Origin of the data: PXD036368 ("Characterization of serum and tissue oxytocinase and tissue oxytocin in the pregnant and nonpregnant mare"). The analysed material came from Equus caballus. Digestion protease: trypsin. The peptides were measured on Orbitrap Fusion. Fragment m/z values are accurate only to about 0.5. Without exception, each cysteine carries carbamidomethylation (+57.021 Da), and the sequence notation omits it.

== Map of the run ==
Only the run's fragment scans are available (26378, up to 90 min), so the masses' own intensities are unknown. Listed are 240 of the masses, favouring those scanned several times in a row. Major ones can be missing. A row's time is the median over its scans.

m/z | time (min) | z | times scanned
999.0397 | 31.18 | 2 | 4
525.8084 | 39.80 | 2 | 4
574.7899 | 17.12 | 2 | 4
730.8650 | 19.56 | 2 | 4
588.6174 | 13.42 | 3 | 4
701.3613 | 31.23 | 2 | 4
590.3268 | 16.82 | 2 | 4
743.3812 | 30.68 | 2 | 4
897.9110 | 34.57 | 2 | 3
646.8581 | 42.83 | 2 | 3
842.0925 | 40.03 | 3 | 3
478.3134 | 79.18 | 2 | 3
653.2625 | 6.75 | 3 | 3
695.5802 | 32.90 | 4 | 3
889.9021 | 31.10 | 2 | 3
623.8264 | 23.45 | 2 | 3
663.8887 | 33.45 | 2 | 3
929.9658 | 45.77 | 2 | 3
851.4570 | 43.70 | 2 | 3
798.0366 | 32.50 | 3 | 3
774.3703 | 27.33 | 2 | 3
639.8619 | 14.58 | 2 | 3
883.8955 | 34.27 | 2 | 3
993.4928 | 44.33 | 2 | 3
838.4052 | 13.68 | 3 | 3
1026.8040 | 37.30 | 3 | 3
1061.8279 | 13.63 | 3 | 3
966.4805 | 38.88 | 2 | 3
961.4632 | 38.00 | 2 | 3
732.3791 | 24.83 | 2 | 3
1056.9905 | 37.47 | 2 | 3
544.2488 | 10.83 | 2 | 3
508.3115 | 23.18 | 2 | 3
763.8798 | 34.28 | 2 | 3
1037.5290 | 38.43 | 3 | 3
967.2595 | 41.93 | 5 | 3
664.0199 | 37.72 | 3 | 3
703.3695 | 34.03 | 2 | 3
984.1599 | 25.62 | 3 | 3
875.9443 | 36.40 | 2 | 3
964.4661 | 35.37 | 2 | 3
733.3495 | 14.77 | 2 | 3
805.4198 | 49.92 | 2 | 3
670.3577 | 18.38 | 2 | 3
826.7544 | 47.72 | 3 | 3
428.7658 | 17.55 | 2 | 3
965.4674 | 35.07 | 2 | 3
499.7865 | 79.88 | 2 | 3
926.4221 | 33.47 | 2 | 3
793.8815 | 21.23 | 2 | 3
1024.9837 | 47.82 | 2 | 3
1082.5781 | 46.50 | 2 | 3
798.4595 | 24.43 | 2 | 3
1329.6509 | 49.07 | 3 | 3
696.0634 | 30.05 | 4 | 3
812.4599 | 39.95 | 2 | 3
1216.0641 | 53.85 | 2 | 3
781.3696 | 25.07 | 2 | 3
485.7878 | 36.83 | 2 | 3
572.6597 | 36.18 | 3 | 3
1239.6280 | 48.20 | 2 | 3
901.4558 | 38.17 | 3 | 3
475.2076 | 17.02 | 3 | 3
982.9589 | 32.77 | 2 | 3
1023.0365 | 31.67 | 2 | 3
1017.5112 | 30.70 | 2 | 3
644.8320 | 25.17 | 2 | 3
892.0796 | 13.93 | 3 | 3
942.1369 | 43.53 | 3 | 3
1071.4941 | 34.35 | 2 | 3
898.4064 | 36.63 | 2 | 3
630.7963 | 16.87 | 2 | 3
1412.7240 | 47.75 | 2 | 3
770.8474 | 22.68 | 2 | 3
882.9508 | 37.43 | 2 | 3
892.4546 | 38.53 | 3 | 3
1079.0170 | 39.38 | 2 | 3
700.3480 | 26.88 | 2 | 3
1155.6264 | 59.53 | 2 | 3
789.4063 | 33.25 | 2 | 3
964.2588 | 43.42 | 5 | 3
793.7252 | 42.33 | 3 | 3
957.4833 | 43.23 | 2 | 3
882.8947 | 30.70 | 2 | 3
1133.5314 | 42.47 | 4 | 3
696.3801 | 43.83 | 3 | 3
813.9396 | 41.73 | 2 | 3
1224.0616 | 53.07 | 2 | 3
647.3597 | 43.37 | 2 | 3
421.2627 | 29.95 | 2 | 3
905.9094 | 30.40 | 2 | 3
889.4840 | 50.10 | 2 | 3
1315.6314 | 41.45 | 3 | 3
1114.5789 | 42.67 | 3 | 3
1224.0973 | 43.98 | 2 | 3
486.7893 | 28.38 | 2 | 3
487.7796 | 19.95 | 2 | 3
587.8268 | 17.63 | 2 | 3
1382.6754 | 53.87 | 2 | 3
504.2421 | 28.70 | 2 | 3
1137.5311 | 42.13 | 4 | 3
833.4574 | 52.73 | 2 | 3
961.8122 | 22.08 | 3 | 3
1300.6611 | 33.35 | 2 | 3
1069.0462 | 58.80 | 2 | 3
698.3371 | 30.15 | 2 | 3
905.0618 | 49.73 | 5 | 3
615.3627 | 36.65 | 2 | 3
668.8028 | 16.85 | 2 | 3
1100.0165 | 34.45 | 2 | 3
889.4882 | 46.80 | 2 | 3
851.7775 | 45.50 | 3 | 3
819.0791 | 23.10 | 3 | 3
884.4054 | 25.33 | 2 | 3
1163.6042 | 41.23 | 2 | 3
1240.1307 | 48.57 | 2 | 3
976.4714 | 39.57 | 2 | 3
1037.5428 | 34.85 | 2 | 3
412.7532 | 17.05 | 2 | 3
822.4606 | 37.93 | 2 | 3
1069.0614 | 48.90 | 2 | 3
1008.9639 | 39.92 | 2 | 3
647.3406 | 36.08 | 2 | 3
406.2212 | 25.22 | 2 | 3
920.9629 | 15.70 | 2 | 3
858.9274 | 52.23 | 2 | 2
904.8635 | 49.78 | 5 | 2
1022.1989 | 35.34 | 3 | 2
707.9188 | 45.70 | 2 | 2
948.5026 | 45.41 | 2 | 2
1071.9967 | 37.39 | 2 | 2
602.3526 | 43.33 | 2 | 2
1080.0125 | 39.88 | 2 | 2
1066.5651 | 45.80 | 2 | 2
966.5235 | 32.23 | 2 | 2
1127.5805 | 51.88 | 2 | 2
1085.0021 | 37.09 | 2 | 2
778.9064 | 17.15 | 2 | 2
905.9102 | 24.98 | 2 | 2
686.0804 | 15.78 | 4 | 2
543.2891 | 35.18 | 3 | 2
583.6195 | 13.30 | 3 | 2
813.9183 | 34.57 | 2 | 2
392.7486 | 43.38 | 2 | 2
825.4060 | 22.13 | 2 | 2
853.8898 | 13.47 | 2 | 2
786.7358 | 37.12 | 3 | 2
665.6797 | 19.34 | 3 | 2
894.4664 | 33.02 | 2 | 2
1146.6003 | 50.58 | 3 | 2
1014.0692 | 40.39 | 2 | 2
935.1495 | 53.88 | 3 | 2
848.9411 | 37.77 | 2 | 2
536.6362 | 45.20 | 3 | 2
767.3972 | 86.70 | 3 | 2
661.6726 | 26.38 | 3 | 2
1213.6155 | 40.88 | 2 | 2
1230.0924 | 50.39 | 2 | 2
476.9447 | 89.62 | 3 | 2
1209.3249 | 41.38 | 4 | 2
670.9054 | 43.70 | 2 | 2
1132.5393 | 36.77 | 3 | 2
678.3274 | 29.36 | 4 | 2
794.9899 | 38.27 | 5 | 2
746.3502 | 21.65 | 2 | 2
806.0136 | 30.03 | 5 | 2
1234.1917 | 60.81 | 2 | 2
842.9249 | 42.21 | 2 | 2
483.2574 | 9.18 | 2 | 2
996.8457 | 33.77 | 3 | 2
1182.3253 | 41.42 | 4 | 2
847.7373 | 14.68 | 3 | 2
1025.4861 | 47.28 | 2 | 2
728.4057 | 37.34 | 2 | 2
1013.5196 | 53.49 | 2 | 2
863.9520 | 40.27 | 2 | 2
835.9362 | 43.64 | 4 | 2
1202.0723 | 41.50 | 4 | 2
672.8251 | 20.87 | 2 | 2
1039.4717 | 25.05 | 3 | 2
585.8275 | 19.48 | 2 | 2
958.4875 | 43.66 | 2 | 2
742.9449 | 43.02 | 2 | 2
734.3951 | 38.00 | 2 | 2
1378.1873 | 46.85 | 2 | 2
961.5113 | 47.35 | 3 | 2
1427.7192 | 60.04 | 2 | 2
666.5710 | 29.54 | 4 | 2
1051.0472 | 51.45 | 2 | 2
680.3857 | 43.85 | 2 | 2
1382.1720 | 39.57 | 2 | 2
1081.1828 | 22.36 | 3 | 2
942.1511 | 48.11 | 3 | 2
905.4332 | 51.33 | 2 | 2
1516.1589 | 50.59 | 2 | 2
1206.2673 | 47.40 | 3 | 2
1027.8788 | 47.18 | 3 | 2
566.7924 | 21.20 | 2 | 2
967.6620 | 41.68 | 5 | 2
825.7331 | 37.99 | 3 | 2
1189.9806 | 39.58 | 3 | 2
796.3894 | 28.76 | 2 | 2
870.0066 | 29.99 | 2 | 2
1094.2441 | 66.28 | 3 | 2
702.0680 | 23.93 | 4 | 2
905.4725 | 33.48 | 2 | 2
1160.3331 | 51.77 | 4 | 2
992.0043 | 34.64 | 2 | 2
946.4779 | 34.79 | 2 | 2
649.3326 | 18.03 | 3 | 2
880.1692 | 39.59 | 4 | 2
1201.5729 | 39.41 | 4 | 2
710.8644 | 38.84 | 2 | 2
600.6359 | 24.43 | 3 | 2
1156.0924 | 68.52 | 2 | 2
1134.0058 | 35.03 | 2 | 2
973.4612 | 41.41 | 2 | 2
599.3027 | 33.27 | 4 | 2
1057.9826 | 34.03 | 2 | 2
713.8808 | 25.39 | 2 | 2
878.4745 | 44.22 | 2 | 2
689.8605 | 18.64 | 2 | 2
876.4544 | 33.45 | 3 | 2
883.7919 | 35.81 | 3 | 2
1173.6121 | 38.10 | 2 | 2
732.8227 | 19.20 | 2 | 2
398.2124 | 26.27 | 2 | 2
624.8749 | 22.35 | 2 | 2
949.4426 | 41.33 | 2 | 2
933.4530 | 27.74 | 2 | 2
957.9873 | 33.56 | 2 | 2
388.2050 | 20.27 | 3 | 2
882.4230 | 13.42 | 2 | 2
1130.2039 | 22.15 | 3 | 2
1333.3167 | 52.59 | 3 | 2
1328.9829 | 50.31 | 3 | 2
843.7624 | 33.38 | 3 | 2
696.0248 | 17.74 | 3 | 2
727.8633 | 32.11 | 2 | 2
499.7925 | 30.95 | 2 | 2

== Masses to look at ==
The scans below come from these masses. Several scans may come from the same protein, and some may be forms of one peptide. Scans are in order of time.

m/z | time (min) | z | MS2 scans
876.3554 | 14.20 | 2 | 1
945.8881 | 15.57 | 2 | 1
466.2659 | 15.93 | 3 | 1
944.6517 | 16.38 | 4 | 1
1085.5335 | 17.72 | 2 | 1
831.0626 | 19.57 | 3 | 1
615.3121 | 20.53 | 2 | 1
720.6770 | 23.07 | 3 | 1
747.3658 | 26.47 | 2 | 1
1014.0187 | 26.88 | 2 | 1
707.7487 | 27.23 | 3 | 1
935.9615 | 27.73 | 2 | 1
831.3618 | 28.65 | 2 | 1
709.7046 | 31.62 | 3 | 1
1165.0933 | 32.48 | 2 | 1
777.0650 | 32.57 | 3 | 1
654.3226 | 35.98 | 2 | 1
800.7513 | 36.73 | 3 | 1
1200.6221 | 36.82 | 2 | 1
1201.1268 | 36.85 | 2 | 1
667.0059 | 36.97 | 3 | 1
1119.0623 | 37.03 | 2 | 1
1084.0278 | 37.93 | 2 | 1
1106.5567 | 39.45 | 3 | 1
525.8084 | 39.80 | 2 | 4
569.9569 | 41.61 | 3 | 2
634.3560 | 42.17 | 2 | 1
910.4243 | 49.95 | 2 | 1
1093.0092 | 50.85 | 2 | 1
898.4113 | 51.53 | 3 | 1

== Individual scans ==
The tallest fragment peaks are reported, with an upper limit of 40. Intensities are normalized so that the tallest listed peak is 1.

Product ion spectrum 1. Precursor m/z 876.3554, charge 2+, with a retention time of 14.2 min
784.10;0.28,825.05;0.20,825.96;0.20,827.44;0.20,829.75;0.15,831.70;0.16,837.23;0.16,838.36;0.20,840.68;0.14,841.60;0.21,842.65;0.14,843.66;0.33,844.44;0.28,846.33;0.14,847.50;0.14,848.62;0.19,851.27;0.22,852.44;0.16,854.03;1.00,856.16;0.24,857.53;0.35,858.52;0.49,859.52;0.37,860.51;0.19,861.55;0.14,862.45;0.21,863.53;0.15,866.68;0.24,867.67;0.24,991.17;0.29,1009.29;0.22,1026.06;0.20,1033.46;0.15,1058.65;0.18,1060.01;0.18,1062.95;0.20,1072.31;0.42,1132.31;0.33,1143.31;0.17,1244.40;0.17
Candidate: ALCYTASCQDTSCSK
Certainty: 0.90
Protein: p-selectin (SELP, A0A9L0RZE1)
Marked peaks: {"y9": 1072.31, "y10": 1143.31, "y11": 1244.40, "p-H2O²⁺": 867.67}

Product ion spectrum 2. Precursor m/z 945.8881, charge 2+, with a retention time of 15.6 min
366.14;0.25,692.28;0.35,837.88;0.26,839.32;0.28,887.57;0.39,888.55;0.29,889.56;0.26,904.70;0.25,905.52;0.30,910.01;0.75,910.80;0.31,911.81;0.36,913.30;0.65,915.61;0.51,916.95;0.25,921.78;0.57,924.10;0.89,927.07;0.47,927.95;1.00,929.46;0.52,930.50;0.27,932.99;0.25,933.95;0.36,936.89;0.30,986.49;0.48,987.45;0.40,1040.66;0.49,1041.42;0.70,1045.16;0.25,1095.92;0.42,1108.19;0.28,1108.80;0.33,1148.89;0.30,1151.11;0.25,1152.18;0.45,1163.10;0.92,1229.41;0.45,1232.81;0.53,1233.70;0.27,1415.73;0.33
Candidate: ESSETQDQFM(ox)TADETR
Certainty: 0.90
Protein: CD44 antigen (CD44, Q05078)
Marked peaks: {"y6": 692.28, "y7": 839.32, "y8": 986.49, "y10": 1229.41, "y14²⁺": 837.88, "b8": 905.52, "p-H2O²⁺": 936.89}

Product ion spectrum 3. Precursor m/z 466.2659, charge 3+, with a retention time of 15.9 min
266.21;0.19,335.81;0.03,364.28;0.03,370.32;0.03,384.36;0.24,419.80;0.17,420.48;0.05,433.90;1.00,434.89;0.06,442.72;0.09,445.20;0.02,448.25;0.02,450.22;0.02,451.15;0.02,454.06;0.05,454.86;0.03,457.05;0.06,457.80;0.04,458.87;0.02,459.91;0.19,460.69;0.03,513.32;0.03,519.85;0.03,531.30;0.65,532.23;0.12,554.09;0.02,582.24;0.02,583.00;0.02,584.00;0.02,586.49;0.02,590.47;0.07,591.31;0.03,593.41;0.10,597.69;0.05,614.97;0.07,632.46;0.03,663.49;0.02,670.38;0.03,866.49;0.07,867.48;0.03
Candidate: APLKPYPVPTADK
Certainty: 0.99
Protein: Isoleucine--tRNA ligase, cytoplasmic (IARS1, A0A5F5PJ23)
Marked peaks: {"y5": 531.30, "y5²⁺": 266.21, "y7²⁺": 364.28, "y11²⁺": 614.97, "y12²⁺": 663.49, "y12³⁺": 442.72, "b6": 670.38, "b6²⁺": 335.81, "b7²⁺": 384.36, "b8": 866.49, "b8²⁺": 433.90, "y5-H2O": 513.32, "y5 iso1": 532.23, "b8 iso1": 867.48}

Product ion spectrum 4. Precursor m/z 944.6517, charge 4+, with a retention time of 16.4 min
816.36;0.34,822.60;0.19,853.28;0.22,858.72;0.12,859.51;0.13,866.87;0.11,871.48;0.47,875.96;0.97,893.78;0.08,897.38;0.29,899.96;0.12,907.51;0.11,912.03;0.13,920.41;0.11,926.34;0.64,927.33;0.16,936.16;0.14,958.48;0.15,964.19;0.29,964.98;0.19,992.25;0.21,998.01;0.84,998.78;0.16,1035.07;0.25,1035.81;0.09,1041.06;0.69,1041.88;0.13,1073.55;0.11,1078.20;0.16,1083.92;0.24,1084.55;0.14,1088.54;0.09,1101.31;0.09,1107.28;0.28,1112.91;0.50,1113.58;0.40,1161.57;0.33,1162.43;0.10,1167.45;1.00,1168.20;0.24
Candidate: IYYSEETNSDQGNEDEEEPKETSGSTELHSNEK
Certainty: 0.90
Protein: Phosphoinositide phospholipase C (PLCG1, F6Y6N2)
Marked peaks: {"y19²⁺": 1073.55, "y22³⁺": 816.36, "y25³⁺": 926.34, "y27³⁺": 998.01, "y28³⁺": 1041.06, "y30³⁺": 1112.91, "y31³⁺ or b31³⁺": 1167.45}

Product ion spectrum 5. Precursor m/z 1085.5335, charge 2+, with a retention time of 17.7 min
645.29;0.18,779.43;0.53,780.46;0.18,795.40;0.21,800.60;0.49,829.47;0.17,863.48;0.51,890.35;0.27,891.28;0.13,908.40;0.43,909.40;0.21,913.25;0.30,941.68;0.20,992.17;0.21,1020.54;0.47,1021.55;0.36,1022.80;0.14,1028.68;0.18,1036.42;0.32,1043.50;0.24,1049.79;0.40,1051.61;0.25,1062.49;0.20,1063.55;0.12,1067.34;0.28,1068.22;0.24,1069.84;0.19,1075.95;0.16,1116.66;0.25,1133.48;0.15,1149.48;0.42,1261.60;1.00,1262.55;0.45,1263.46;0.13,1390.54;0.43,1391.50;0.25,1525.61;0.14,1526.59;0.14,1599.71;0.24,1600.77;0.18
Candidate: no reliable match

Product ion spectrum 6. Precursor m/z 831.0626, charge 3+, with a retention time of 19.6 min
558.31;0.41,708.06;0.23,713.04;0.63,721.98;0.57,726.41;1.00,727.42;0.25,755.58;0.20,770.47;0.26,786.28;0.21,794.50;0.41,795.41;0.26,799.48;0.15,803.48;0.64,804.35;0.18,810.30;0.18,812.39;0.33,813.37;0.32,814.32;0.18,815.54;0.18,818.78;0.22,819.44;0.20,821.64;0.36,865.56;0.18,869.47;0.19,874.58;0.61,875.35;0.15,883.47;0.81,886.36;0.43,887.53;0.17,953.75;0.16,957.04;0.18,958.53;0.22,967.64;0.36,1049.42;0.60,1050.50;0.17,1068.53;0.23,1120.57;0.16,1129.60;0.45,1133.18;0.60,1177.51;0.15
Candidate: LLEGDRGPNTGGM(ox)GAYCPAPQVSK
Certainty: 0.90
Protein: Trifunctional purine biosynthetic protein adenosine-3 (GART, F6UW37)
Marked peaks: {"y5": 558.31, "y7": 726.41, "y8": 886.36, "y9": 1049.42, "y10": 1120.57, "y11": 1177.51, "y15²⁺": 770.47, "y21²⁺": 1068.53, "y22²⁺": 1133.18, "b15²⁺": 721.98, "b16²⁺": 803.48, "b17²⁺": 883.47, "b19²⁺": 967.64, "b22²⁺": 1129.60, "y8-NH3": 869.47, "b16-H2O²⁺": 794.50, "b19-H2O²⁺": 958.53, "b15-H2O²⁺ or y21³⁺": 713.04, "y7 iso1": 727.42, "y8 iso1": 887.53, "y9 iso1": 1050.50}

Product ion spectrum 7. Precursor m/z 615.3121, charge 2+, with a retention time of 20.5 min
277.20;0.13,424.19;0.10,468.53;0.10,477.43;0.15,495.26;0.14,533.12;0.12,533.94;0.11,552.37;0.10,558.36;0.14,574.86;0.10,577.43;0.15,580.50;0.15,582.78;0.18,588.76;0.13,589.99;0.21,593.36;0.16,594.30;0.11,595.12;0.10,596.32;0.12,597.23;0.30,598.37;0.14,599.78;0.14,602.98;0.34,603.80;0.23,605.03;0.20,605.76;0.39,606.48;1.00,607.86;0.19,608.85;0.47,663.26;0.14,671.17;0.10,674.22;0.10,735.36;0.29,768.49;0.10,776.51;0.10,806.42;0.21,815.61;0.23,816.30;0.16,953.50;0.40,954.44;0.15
Candidate: IYFAGTETATR
Certainty: 0.99
Protein: Amine oxidase [flavin-containing] A (MAOA, Q5NU32)
Marked peaks: {"y5": 577.43, "y7": 735.36, "y8": 806.42, "y9": 953.50, "y9²⁺": 477.43, "b2": 277.20, "b3": 424.19, "b4": 495.26, "b5": 552.37, "p-H2O²⁺": 606.48}

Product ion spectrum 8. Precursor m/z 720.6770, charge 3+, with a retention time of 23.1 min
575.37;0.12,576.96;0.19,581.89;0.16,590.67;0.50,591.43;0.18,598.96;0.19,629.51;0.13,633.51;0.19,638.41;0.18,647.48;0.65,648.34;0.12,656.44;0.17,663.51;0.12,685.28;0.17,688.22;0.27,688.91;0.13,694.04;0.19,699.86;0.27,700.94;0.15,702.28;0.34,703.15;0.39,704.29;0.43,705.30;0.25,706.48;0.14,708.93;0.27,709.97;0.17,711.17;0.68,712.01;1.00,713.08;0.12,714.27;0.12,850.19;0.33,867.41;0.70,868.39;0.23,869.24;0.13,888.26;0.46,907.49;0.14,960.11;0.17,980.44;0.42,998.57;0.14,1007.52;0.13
Candidate: LQKEEEM(ox)EFLYNENTVK
Certainty: 0.99
Protein: Isoleucine--tRNA ligase, cytoplasmic (IARS1, A0A5F5PJ23)
Marked peaks: {"y6": 704.29, "y7": 867.41, "y8": 980.44, "y11²⁺": 702.28, "y15²⁺": 960.11, "b9²⁺": 590.67, "b10²⁺": 647.48, "b13²⁺": 850.19, "b14²⁺": 907.49, "b16²⁺": 1007.52, "y6 iso1": 705.30, "y7 iso1": 868.39}

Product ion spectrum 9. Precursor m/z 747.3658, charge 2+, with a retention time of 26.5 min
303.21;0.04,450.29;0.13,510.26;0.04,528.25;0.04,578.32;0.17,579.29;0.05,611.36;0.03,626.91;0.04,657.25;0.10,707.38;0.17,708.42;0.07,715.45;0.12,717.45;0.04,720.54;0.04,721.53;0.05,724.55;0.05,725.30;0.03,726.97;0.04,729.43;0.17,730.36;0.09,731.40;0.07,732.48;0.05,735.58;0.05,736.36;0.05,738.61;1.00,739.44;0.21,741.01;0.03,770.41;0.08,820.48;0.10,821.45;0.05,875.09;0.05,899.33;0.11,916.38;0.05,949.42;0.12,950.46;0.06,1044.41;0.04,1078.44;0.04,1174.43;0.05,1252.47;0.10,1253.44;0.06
Candidate: QLSSEELEQFQR
Certainty: 0.99
Protein: Isoleucine--tRNA ligase, cytoplasmic (IARS1, A0A5F5PJ23)
Marked peaks: {"y2": 303.21, "y3": 450.29, "y4": 578.32, "y5": 707.38, "y6": 820.48, "y7": 949.42, "y8": 1078.44, "y10": 1252.47, "y10²⁺": 626.91, "b8": 916.38, "b9": 1044.41, "b5-NH3": 528.25, "b6-NH3": 657.25, "b7-NH3": 770.41, "b8-NH3": 899.33, "p-H2O²⁺": 738.61, "y4 iso1": 579.29, "y5 iso1": 708.42, "y6 iso1": 821.45, "y7 iso1": 950.46, "y10 iso1": 1253.44}

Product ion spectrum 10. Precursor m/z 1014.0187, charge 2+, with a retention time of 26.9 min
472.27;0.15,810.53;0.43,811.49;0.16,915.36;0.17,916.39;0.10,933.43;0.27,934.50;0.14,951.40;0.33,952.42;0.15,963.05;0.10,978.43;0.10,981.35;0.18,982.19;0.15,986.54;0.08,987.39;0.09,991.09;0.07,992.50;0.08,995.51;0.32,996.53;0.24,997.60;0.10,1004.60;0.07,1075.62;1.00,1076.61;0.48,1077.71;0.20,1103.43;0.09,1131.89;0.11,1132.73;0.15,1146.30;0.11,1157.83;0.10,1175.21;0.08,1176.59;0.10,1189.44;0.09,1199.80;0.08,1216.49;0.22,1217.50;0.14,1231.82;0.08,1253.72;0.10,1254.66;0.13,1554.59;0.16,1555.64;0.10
Candidate: ALQDM(ox)SSTTPPAPLQPSIR isolated at M+1
Certainty: 0.90
Protein: Phosphatidylinositol 3,4,5-trisphosphate 5-phosphatase 2 (INPPL1, A0A3Q2HBU7)
Marked peaks: {"y4": 472.27, "y7": 810.53, "y10": 1075.62, "y11": 1176.59, "b9": 951.40, "b12": 1216.49, "b15": 1554.59, "b9-H2O": 933.43, "y9 or y18²⁺": 978.43, "p-H2O²⁺": 1004.60, "y7 iso1": 811.49, "b9-H2O iso1": 934.50, "b9 iso1": 952.42, "y10 iso1": 1076.61, "b12 iso1": 1217.50, "b15 iso1": 1555.64}

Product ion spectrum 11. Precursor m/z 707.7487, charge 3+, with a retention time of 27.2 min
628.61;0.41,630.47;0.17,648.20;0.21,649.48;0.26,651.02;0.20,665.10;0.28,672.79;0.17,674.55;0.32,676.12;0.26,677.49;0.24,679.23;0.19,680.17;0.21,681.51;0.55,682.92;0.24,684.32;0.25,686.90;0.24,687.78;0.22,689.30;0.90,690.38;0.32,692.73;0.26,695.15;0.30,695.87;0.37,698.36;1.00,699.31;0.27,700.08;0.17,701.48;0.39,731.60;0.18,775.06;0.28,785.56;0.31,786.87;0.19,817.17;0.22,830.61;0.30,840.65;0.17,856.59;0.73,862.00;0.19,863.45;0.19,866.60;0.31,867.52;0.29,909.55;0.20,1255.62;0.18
Relative to scan 3, the neutral mass is about 724.45 Da heavier. Recurring here: that scan's b8. Moved by the same mass, divided by the ion's charge: that scan's y5 to 1255.62 (y11 here), y5²⁺ to 628.61 (y11²⁺ here), y12³⁺ to 684.32 (y18³⁺ here).
Candidate: APLKPYPVPTADKILIQEK
Certainty: 0.90
Protein: Isoleucine--tRNA ligase, cytoplasmic (IARS1, A0A5F5PJ23)
Marked peaks: {"y5": 630.47, "y11": 1255.62, "y11²⁺": 628.61, "y15²⁺": 856.59, "y18³⁺": 684.32, "b8": 866.60}

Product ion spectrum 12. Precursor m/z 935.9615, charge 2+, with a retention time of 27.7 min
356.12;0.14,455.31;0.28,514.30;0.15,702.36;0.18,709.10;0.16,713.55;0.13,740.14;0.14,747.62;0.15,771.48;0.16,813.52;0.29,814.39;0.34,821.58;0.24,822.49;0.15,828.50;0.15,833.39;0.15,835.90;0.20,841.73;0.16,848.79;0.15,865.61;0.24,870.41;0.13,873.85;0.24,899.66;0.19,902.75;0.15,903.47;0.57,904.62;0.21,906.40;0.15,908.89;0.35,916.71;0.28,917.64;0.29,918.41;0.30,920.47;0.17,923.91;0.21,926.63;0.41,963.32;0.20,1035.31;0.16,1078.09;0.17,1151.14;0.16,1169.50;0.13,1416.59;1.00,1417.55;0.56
Candidate: VQQVPENINFPAEEEK
Certainty: 0.90
Protein: Isoleucine--tRNA ligase, cytoplasmic (IARS1, A0A5F5PJ23)
Marked peaks: {"y6": 702.36, "y8": 963.32, "y12": 1416.59, "y12²⁺": 709.10, "b3": 356.12, "b4": 455.31, "b10": 1169.50, "p-H2O²⁺": 926.63, "y12 iso1": 1417.55}

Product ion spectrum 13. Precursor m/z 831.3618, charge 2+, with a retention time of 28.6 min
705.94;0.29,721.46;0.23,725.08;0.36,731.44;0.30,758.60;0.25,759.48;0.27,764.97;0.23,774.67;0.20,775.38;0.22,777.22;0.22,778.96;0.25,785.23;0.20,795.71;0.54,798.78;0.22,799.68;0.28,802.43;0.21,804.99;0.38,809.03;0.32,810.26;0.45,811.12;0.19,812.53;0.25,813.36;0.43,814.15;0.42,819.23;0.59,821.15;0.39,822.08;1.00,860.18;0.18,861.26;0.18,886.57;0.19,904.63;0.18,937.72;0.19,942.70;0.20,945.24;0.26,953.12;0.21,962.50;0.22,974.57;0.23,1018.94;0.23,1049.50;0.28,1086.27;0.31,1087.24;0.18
Candidate: LADLYGSKDTFDDDS
Certainty: 0.65
Next best: another sequence or form (confidence 0.35)
Protein: Cadherin 11 (CDH11, B8K205), if the peptide is right
Marked peaks: {"y10": 1086.27, "p-H2O²⁺": 822.08, "y10 iso1": 1087.24}

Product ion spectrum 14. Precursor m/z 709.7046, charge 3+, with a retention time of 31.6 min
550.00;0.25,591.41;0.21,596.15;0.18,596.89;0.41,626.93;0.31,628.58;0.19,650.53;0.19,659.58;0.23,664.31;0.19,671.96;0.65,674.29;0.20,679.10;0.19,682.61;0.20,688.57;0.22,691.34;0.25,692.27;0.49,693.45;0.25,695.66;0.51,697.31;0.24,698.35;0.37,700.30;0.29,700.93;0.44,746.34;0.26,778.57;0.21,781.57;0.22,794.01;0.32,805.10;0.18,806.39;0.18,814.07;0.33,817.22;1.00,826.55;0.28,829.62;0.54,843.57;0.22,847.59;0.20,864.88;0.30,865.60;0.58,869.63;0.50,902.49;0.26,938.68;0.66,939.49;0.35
Candidate: GGHFAAFEEPQLLAQDIRK
Certainty: 0.99
Protein: Epoxide hydrolase 1 (EPHX1, A0A9L0TSG4)
Marked peaks: {"y5": 659.58, "y7": 843.57, "y10²⁺": 591.41, "y13²⁺": 794.01, "y14²⁺": 829.62, "y15²⁺": 864.88, "y16²⁺": 938.68, "y17³⁺": 671.96, "b8": 817.22, "b16-H2O²⁺": 847.59}

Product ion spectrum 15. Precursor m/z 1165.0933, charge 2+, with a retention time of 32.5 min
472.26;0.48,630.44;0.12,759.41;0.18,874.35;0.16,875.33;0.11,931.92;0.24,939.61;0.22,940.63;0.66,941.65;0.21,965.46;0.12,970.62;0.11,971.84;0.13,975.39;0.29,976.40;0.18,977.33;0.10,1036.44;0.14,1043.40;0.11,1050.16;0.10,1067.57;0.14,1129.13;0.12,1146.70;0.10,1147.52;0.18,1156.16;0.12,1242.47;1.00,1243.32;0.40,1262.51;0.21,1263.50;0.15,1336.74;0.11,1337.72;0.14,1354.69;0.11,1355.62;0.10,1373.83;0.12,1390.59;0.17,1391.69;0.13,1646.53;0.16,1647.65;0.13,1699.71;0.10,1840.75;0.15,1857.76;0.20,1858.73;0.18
Candidate: LLQSQIQQQTWTDEGTPSIR
Certainty: 0.90
Protein: Leucyl-cystinyl aminopeptidase (LNPEP, A0A9L0TDM5)
Marked peaks: {"y4": 472.26, "y6": 630.44, "y7": 759.41, "y8": 874.35, "y9": 975.39, "y11": 1262.51, "y12": 1390.59, "b8": 939.61, "b9": 1067.57, "b11": 1354.69, "b14": 1699.71, "b16": 1857.76, "b11-NH3": 1337.72, "b16-NH3": 1840.75, "p-H2O²⁺": 1156.16, "y8 iso1": 875.33, "y9 iso1": 976.40, "y11 iso1": 1263.50, "b11 iso1": 1355.62, "y12 iso1": 1391.69, "b16 iso1": 1858.73}

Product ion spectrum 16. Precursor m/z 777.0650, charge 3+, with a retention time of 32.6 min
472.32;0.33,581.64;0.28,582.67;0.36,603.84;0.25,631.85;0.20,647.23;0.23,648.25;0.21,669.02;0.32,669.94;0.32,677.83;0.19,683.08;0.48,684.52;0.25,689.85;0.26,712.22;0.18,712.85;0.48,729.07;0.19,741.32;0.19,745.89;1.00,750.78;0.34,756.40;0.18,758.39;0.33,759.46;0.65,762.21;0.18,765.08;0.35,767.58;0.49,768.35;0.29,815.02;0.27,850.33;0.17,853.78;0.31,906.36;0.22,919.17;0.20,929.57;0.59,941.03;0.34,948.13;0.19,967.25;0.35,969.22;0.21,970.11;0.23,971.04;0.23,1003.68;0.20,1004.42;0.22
Candidate: LLQSQIQQQTWTDEGTPSIR
Certainty: 0.90
Protein: Leucyl-cystinyl aminopeptidase (LNPEP, A0A9L0TDM5)
Marked peaks: {"y4": 472.32, "y7": 759.46, "y10²⁺": 581.64, "y11²⁺": 631.85, "b11²⁺": 677.83, "b14²⁺": 850.33, "b16²⁺": 929.57, "y7-H2O": 741.32, "b11-H2O²⁺": 669.02, "b17-H2O²⁺": 969.22}

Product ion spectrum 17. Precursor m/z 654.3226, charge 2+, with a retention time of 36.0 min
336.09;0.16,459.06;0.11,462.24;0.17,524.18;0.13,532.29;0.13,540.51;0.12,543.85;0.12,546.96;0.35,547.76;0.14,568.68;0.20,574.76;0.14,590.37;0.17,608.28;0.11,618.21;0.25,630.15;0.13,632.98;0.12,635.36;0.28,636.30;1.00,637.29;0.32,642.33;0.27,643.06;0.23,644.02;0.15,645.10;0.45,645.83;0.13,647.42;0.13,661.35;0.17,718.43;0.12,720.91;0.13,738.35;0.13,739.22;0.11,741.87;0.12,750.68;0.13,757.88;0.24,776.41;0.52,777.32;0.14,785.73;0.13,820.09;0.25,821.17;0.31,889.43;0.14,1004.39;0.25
Candidate: FGVDLDAQTWR
Certainty: 0.99
Protein: Trifunctional purine biosynthetic protein adenosine-3 (GART, F6UW37)
Marked peaks: {"y3": 462.24, "y4": 590.37, "y5": 661.35, "y6": 776.41, "y7": 889.43, "y8": 1004.39, "b5": 532.29, "b6": 647.42, "b7": 718.43, "p-H2O²⁺": 645.10, "y6 iso1": 777.32}

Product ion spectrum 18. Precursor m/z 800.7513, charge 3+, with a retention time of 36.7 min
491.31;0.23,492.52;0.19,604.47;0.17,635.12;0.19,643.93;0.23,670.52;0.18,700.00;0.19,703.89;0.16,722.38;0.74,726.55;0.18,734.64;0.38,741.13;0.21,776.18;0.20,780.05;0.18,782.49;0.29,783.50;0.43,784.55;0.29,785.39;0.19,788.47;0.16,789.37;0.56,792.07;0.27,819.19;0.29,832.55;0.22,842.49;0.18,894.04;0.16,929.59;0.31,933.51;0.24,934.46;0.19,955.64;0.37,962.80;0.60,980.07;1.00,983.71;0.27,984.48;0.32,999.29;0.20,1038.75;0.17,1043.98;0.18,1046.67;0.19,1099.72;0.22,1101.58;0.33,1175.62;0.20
Candidate: LAVFHGETEIQNQTDLLSLSGK
Certainty: 0.90
Protein: Isoleucine--tRNA ligase, cytoplasmic (IARS1, A0A5F5PJ23)
Marked peaks: {"y5": 491.31, "y8": 832.55, "y9": 933.51, "y11": 1175.62, "b9": 984.48, "b12²⁺": 670.52, "b13²⁺": 734.64, "b15²⁺": 842.49, "b17²⁺": 955.64, "b18²⁺": 999.29, "b19-H2O²⁺": 1046.67, "y6 or b11-H2O²⁺": 604.47}

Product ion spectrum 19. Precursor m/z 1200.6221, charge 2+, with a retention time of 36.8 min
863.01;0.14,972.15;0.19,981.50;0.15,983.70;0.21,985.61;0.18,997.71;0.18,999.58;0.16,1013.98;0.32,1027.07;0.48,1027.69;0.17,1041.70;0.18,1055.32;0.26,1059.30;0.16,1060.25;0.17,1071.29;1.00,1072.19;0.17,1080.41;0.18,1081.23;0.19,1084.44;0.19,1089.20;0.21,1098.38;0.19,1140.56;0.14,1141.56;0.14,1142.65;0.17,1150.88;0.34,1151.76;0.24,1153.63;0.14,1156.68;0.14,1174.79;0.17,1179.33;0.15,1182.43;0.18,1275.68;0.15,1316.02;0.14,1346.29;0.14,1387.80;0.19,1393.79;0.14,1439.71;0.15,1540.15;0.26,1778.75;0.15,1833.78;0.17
Candidate: LAVFHGETEIQNQTDLLSLSGK
Certainty: 0.60
Next best: another sequence or form (confidence 0.40)
Protein: Isoleucine--tRNA ligase, cytoplasmic (IARS1, A0A5F5PJ23), if the peptide is right
Marked peaks: {"y18²⁺": 985.61, "y19²⁺": 1059.30, "b16-H2O": 1778.75}

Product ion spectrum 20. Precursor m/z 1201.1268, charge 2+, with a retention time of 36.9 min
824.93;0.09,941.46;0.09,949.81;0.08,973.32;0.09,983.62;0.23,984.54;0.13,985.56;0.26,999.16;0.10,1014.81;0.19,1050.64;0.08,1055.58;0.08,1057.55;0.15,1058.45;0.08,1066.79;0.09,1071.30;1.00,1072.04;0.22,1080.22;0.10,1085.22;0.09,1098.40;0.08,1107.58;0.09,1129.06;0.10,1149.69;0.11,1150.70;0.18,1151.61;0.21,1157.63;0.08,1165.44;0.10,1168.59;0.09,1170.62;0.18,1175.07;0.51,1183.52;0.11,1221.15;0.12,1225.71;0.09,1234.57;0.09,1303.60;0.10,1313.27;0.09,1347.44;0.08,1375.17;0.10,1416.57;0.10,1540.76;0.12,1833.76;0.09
Candidate: LAVFHGETEIQNQTDLLSLSGK isolated at M+1
Certainty: 0.85
Next best: another sequence or form (confidence 0.15)
Protein: Isoleucine--tRNA ligase, cytoplasmic (IARS1, A0A5F5PJ23)
Marked peaks: {"y12": 1303.60, "y13": 1416.57, "y18²⁺": 985.56, "b11": 1225.71, "b18²⁺": 999.16, "b19²⁺": 1055.58, "y11-H2O": 1157.63}

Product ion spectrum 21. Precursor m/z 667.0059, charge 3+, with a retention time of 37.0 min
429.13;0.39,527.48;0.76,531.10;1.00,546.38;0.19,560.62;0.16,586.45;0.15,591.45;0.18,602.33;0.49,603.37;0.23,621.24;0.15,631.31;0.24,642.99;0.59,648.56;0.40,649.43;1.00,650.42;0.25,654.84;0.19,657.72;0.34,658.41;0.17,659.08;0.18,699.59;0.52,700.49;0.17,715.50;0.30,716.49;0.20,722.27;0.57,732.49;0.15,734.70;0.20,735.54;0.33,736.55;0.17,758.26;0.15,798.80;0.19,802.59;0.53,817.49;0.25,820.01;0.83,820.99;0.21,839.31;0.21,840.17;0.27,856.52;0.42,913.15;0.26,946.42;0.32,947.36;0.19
Relative to scan 14, this peptide measures about 128.10 Da lighter. Shared peaks include scan 14's b8. Shifted by that mass, divided by the ion's charge: that scan's y5 to 531.10 (y4 here), y7 to 715.50 (y6 here), y10²⁺ to 527.48 (y9²⁺ here).
Candidate: GGHFAAFEEPQLLAQDIR
Certainty: 0.99
Protein: Epoxide hydrolase 1 (EPHX1, A0A9L0TSG4)
Marked peaks: {"y4": 531.10, "y5": 602.33, "y6": 715.50, "y9²⁺": 527.48, "b8": 817.49, "b9": 946.42, "b11²⁺": 586.45, "b12²⁺": 642.99, "b13²⁺": 699.59, "b15²⁺": 798.80, "b16²⁺": 856.52, "b17²⁺": 913.15, "y5 iso1": 603.37, "b9 iso1": 947.36}

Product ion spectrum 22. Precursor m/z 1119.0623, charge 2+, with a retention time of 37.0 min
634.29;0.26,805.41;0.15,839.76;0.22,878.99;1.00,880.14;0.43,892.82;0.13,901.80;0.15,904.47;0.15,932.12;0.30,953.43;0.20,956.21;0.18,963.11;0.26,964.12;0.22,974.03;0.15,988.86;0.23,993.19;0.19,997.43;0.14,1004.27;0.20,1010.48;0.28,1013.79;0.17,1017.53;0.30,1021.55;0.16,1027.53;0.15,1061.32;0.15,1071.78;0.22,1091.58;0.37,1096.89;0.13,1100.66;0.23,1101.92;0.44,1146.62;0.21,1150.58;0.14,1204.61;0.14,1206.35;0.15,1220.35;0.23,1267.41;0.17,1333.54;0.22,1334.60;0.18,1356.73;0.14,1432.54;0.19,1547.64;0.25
Candidate: LGEYNIEVVEGNEQFINAAK
Certainty: 0.60
Next best: another sequence or form (confidence 0.40)
Protein: trypsin (LOC100055297, A0A9L0TLD5), if the peptide is right
Marked peaks: {"y10": 1091.58, "y11": 1220.35, "y14": 1547.64, "b9": 1017.53, "b10": 1146.62, "y16-H2O²⁺": 878.99}

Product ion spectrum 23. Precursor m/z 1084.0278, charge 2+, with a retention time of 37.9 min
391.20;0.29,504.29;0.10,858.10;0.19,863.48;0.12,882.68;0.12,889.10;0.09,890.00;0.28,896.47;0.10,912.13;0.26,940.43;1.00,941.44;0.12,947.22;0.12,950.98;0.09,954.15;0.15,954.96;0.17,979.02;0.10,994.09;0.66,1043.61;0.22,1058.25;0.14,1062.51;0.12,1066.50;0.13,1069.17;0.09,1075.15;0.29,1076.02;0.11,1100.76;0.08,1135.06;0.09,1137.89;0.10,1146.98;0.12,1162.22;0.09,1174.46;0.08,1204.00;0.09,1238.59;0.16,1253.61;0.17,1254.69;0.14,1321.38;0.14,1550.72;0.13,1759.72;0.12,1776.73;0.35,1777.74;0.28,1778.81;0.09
Candidate: LFLNETQTDEITEEIPM(ox)K
Certainty: 0.90
Protein: Isoleucine--tRNA ligase, cytoplasmic (IARS1, A0A5F5PJ23)
Marked peaks: {"y3": 391.20, "y4": 504.29, "y7": 863.48, "y11": 1321.38, "y13": 1550.72, "y16²⁺": 954.15, "b9": 1062.51, "b15": 1776.73, "b10-NH3": 1174.46, "b15-NH3": 1759.72, "p-H2O²⁺": 1075.15, "b15 iso1": 1777.74}

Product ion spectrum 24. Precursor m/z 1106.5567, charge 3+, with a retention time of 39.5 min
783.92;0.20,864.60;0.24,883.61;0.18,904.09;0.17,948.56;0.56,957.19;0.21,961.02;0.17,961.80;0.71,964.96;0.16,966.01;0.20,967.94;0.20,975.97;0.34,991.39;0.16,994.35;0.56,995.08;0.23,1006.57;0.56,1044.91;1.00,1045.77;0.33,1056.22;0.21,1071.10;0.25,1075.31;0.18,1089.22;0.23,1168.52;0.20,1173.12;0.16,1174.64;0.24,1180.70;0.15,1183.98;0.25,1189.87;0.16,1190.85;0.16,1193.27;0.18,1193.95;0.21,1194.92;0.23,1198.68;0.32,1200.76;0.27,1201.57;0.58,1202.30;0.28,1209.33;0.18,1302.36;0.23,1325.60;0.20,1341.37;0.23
Candidate: not identified

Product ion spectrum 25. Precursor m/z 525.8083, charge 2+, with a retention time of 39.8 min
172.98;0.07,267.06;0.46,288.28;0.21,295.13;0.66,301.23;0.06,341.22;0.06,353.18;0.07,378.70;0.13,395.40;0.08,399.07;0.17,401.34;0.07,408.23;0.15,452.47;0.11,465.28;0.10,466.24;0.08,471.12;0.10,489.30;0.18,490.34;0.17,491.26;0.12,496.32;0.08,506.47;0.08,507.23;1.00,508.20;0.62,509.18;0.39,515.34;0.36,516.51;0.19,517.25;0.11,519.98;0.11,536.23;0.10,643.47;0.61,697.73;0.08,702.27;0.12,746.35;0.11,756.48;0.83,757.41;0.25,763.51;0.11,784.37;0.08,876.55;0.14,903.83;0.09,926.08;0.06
Candidate: FFIQNILR
Certainty: 0.99
Protein: Isoleucine--tRNA ligase, cytoplasmic (IARS1, A0A5F5PJ23)
Marked peaks: {"y2": 288.28, "y3": 401.34, "y4": 515.34, "y5": 643.47, "y6": 756.48, "y6²⁺": 378.70, "y7²⁺": 452.47, "b2": 295.13, "b3": 408.23, "b4": 536.23, "b6": 763.51, "b7": 876.55, "b6-NH3": 746.35, "a2": 267.06, "y6 iso1": 757.41}

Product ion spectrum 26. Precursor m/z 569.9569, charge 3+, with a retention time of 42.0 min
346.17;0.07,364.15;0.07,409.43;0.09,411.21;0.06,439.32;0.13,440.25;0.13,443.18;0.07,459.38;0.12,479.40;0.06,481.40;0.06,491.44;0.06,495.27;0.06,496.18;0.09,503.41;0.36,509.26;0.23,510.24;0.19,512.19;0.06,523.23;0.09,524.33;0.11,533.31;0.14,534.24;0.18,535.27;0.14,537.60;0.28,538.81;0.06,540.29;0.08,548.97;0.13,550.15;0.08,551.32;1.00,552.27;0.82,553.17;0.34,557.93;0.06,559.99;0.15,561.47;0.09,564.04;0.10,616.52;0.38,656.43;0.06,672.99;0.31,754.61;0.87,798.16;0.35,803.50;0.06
Candidate: ISYLGERRGEAWDR
Certainty: 0.80
Next best: another sequence or form (confidence 0.20)
Protein: SplA/ryanodine receptor domain and SOCS box containing 2 (SPSB2, A0A9L0S8M8), if the peptide is right
Marked peaks: {"y8²⁺": 523.23, "y10²⁺": 616.52, "y11²⁺": 672.99, "y12²⁺": 754.61, "y12³⁺": 503.41, "y13²⁺": 798.16, "b3": 364.15, "b5": 534.24, "b3-H2O": 346.17, "b8-H2O²⁺": 479.40, "p-H2O³⁺": 564.04}

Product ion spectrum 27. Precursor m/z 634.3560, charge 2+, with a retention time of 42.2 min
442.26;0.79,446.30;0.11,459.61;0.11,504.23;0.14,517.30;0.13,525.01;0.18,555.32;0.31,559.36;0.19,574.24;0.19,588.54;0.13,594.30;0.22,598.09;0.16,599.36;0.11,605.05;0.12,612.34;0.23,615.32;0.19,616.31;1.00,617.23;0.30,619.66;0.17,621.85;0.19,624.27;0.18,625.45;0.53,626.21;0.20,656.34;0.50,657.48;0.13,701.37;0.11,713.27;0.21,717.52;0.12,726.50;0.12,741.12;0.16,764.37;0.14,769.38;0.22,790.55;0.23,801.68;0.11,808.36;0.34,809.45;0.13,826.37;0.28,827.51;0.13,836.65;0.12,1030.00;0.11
Candidate: SFYTLTLPLGR
Certainty: 0.99
Protein: Epoxide hydrolase 1 (EPHX1, A0A9L0TSG4)
Marked peaks: {"y4": 442.26, "y5": 555.32, "y6": 656.34, "y7": 769.38, "y9²⁺": 517.30, "b5": 612.34, "b6": 713.27, "b7": 826.37, "b5-H2O": 594.30, "b7-H2O": 808.36, "p-H2O²⁺": 625.45, "y6 iso1": 657.48, "b7-H2O iso1": 809.45, "b7 iso1": 827.51}

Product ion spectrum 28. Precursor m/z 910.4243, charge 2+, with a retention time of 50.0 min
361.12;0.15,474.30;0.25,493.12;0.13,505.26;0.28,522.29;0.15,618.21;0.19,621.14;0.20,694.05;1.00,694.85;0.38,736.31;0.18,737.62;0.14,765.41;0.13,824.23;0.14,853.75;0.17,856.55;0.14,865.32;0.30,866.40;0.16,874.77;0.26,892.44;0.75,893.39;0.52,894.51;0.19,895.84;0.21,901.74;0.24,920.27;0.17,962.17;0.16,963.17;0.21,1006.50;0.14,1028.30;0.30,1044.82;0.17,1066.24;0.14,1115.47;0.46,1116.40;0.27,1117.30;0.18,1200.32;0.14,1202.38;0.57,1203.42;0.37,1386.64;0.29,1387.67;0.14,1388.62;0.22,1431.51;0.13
Candidate: IFEDLSSYEDFLDAR
Certainty: 0.99
Protein: Leucyl-cystinyl aminopeptidase (LNPEP, A0A9L0TDM5)
Marked peaks: {"y3": 361.12, "y4": 474.30, "y5": 621.14, "y6": 736.31, "y7": 865.32, "y8": 1028.30, "y9": 1115.47, "y10": 1202.38, "y14²⁺": 853.75, "b4": 505.26, "b5": 618.21, "y7 iso1": 866.40, "y9 iso1": 1116.40, "y10 iso1": 1203.42}

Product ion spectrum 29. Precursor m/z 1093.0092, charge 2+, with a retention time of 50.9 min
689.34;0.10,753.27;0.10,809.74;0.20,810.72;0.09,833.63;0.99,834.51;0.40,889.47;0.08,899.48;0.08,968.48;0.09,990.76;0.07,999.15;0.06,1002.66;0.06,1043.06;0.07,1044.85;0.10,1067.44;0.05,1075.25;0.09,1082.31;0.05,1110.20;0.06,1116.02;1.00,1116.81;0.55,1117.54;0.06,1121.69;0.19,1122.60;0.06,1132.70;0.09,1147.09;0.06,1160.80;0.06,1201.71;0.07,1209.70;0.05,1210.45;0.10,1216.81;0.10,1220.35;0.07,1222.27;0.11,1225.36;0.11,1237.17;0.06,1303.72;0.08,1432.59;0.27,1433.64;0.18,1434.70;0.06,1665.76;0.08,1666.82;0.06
Candidate: EFEEAFPADFIAEGIDQTR
Certainty: 0.90
Protein: Isoleucine--tRNA ligase, cytoplasmic (IARS1, A0A5F5PJ23)
Marked peaks: {"y6": 689.34, "y8": 889.47, "y9": 1002.66, "y13": 1432.59, "b6": 753.27, "y13 iso1": 1433.64}

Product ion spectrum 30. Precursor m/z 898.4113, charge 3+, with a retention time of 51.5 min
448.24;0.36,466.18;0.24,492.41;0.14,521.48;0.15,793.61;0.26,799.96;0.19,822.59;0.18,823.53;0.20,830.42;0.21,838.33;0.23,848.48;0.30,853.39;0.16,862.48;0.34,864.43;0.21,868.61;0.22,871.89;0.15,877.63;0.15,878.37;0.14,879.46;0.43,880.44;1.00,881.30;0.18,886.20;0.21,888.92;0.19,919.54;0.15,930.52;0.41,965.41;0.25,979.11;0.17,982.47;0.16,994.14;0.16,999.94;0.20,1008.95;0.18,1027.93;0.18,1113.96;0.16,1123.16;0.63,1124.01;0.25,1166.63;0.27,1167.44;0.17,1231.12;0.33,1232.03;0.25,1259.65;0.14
Candidate: not identified

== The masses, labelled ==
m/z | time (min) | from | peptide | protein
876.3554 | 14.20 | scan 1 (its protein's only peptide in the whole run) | ALCYTASCQDTSCSK | SELP (rests on one peptide)
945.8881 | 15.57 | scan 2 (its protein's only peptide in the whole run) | ESSETQDQFM(ox)TADETR | CD44 (rests on one peptide)
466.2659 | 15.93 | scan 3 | APLKPYPVPTADK | IARS1
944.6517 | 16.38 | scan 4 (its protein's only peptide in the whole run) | IYYSEETNSDQGNEDEEEPKETSGSTELHSNEK | PLCG1 (rests on one peptide)
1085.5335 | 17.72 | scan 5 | unlabelled | -
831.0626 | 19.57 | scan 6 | LLEGDRGPNTGGM(ox)GAYCPAPQVSK | GART
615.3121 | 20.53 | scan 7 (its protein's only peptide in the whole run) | IYFAGTETATR | MAOA (rests on one peptide)
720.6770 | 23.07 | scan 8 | LQKEEEM(ox)EFLYNENTVK | IARS1
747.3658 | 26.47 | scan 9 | QLSSEELEQFQR | IARS1
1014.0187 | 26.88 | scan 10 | ALQDM(ox)SSTTPPAPLQPSIR isolated at M+1 | INPPL1
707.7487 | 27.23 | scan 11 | APLKPYPVPTADKILIQEK | IARS1
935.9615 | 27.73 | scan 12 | VQQVPENINFPAEEEK | IARS1
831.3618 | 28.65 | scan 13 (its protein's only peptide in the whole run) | LADLYGSKDTFDDDS (uncertain) | CDH11, if the peptide is right (rests on one peptide)
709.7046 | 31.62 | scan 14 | GGHFAAFEEPQLLAQDIRK | EPHX1
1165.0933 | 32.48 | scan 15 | LLQSQIQQQTWTDEGTPSIR | LNPEP
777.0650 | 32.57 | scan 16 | LLQSQIQQQTWTDEGTPSIR | LNPEP
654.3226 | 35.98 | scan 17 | FGVDLDAQTWR | GART
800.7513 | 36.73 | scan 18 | LAVFHGETEIQNQTDLLSLSGK | IARS1
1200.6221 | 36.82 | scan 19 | LAVFHGETEIQNQTDLLSLSGK (uncertain) | IARS1, if the peptide is right
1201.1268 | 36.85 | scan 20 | LAVFHGETEIQNQTDLLSLSGK isolated at M+1 | IARS1
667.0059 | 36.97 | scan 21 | GGHFAAFEEPQLLAQDIR | EPHX1
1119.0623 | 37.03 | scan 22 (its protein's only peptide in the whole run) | LGEYNIEVVEGNEQFINAAK (uncertain) | trypsin (A0A9L0TLD5), if the peptide is right (rests on one peptide)
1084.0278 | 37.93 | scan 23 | LFLNETQTDEITEEIPM(ox)K | IARS1
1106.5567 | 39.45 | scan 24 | unlabelled | -
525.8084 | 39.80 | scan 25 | FFIQNILR | IARS1
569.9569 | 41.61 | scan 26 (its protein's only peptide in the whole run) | ISYLGERRGEAWDR (uncertain) | SPSB2, if the peptide is right (rests on one peptide)
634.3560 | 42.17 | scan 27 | SFYTLTLPLGR | EPHX1
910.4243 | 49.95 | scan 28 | IFEDLSSYEDFLDAR | LNPEP
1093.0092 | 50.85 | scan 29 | EFEEAFPADFIAEGIDQTR | IARS1
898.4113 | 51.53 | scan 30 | unlabelled | -

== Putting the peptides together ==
- Scans 3, 8, 9, 11, 12, 18, 20, 23, 25 and 29: 9 peptides of Isoleucine--tRNA ligase, cytoplasmic (IARS1, A0A5F5PJ23). These scans cover residues 195-210, 740-758, 855-879, 1111-1122, 1232-1250, 1322-1343 and 1420-1437 of its 1455 residues. Scan 19 may belong here too.
- Scans 6 and 17: 2 peptides of Trifunctional purine biosynthetic protein adenosine-3 (GART, F6UW37). These scans cover residues 221-244 and 706-716 of its 1018 residues.
- Scans 14, 21 and 27: 3 peptides of Epoxide hydrolase 1 (EPHX1, A0A9L0TSG4). These scans cover residues 359-369 and 532-550 of its 558 residues.
- Scans 15, 16 and 28: 2 peptides of Leucyl-cystinyl aminopeptidase (LNPEP, A0A9L0TDM5). These scans cover residues 531-545 and 829-848 of its 1056 residues.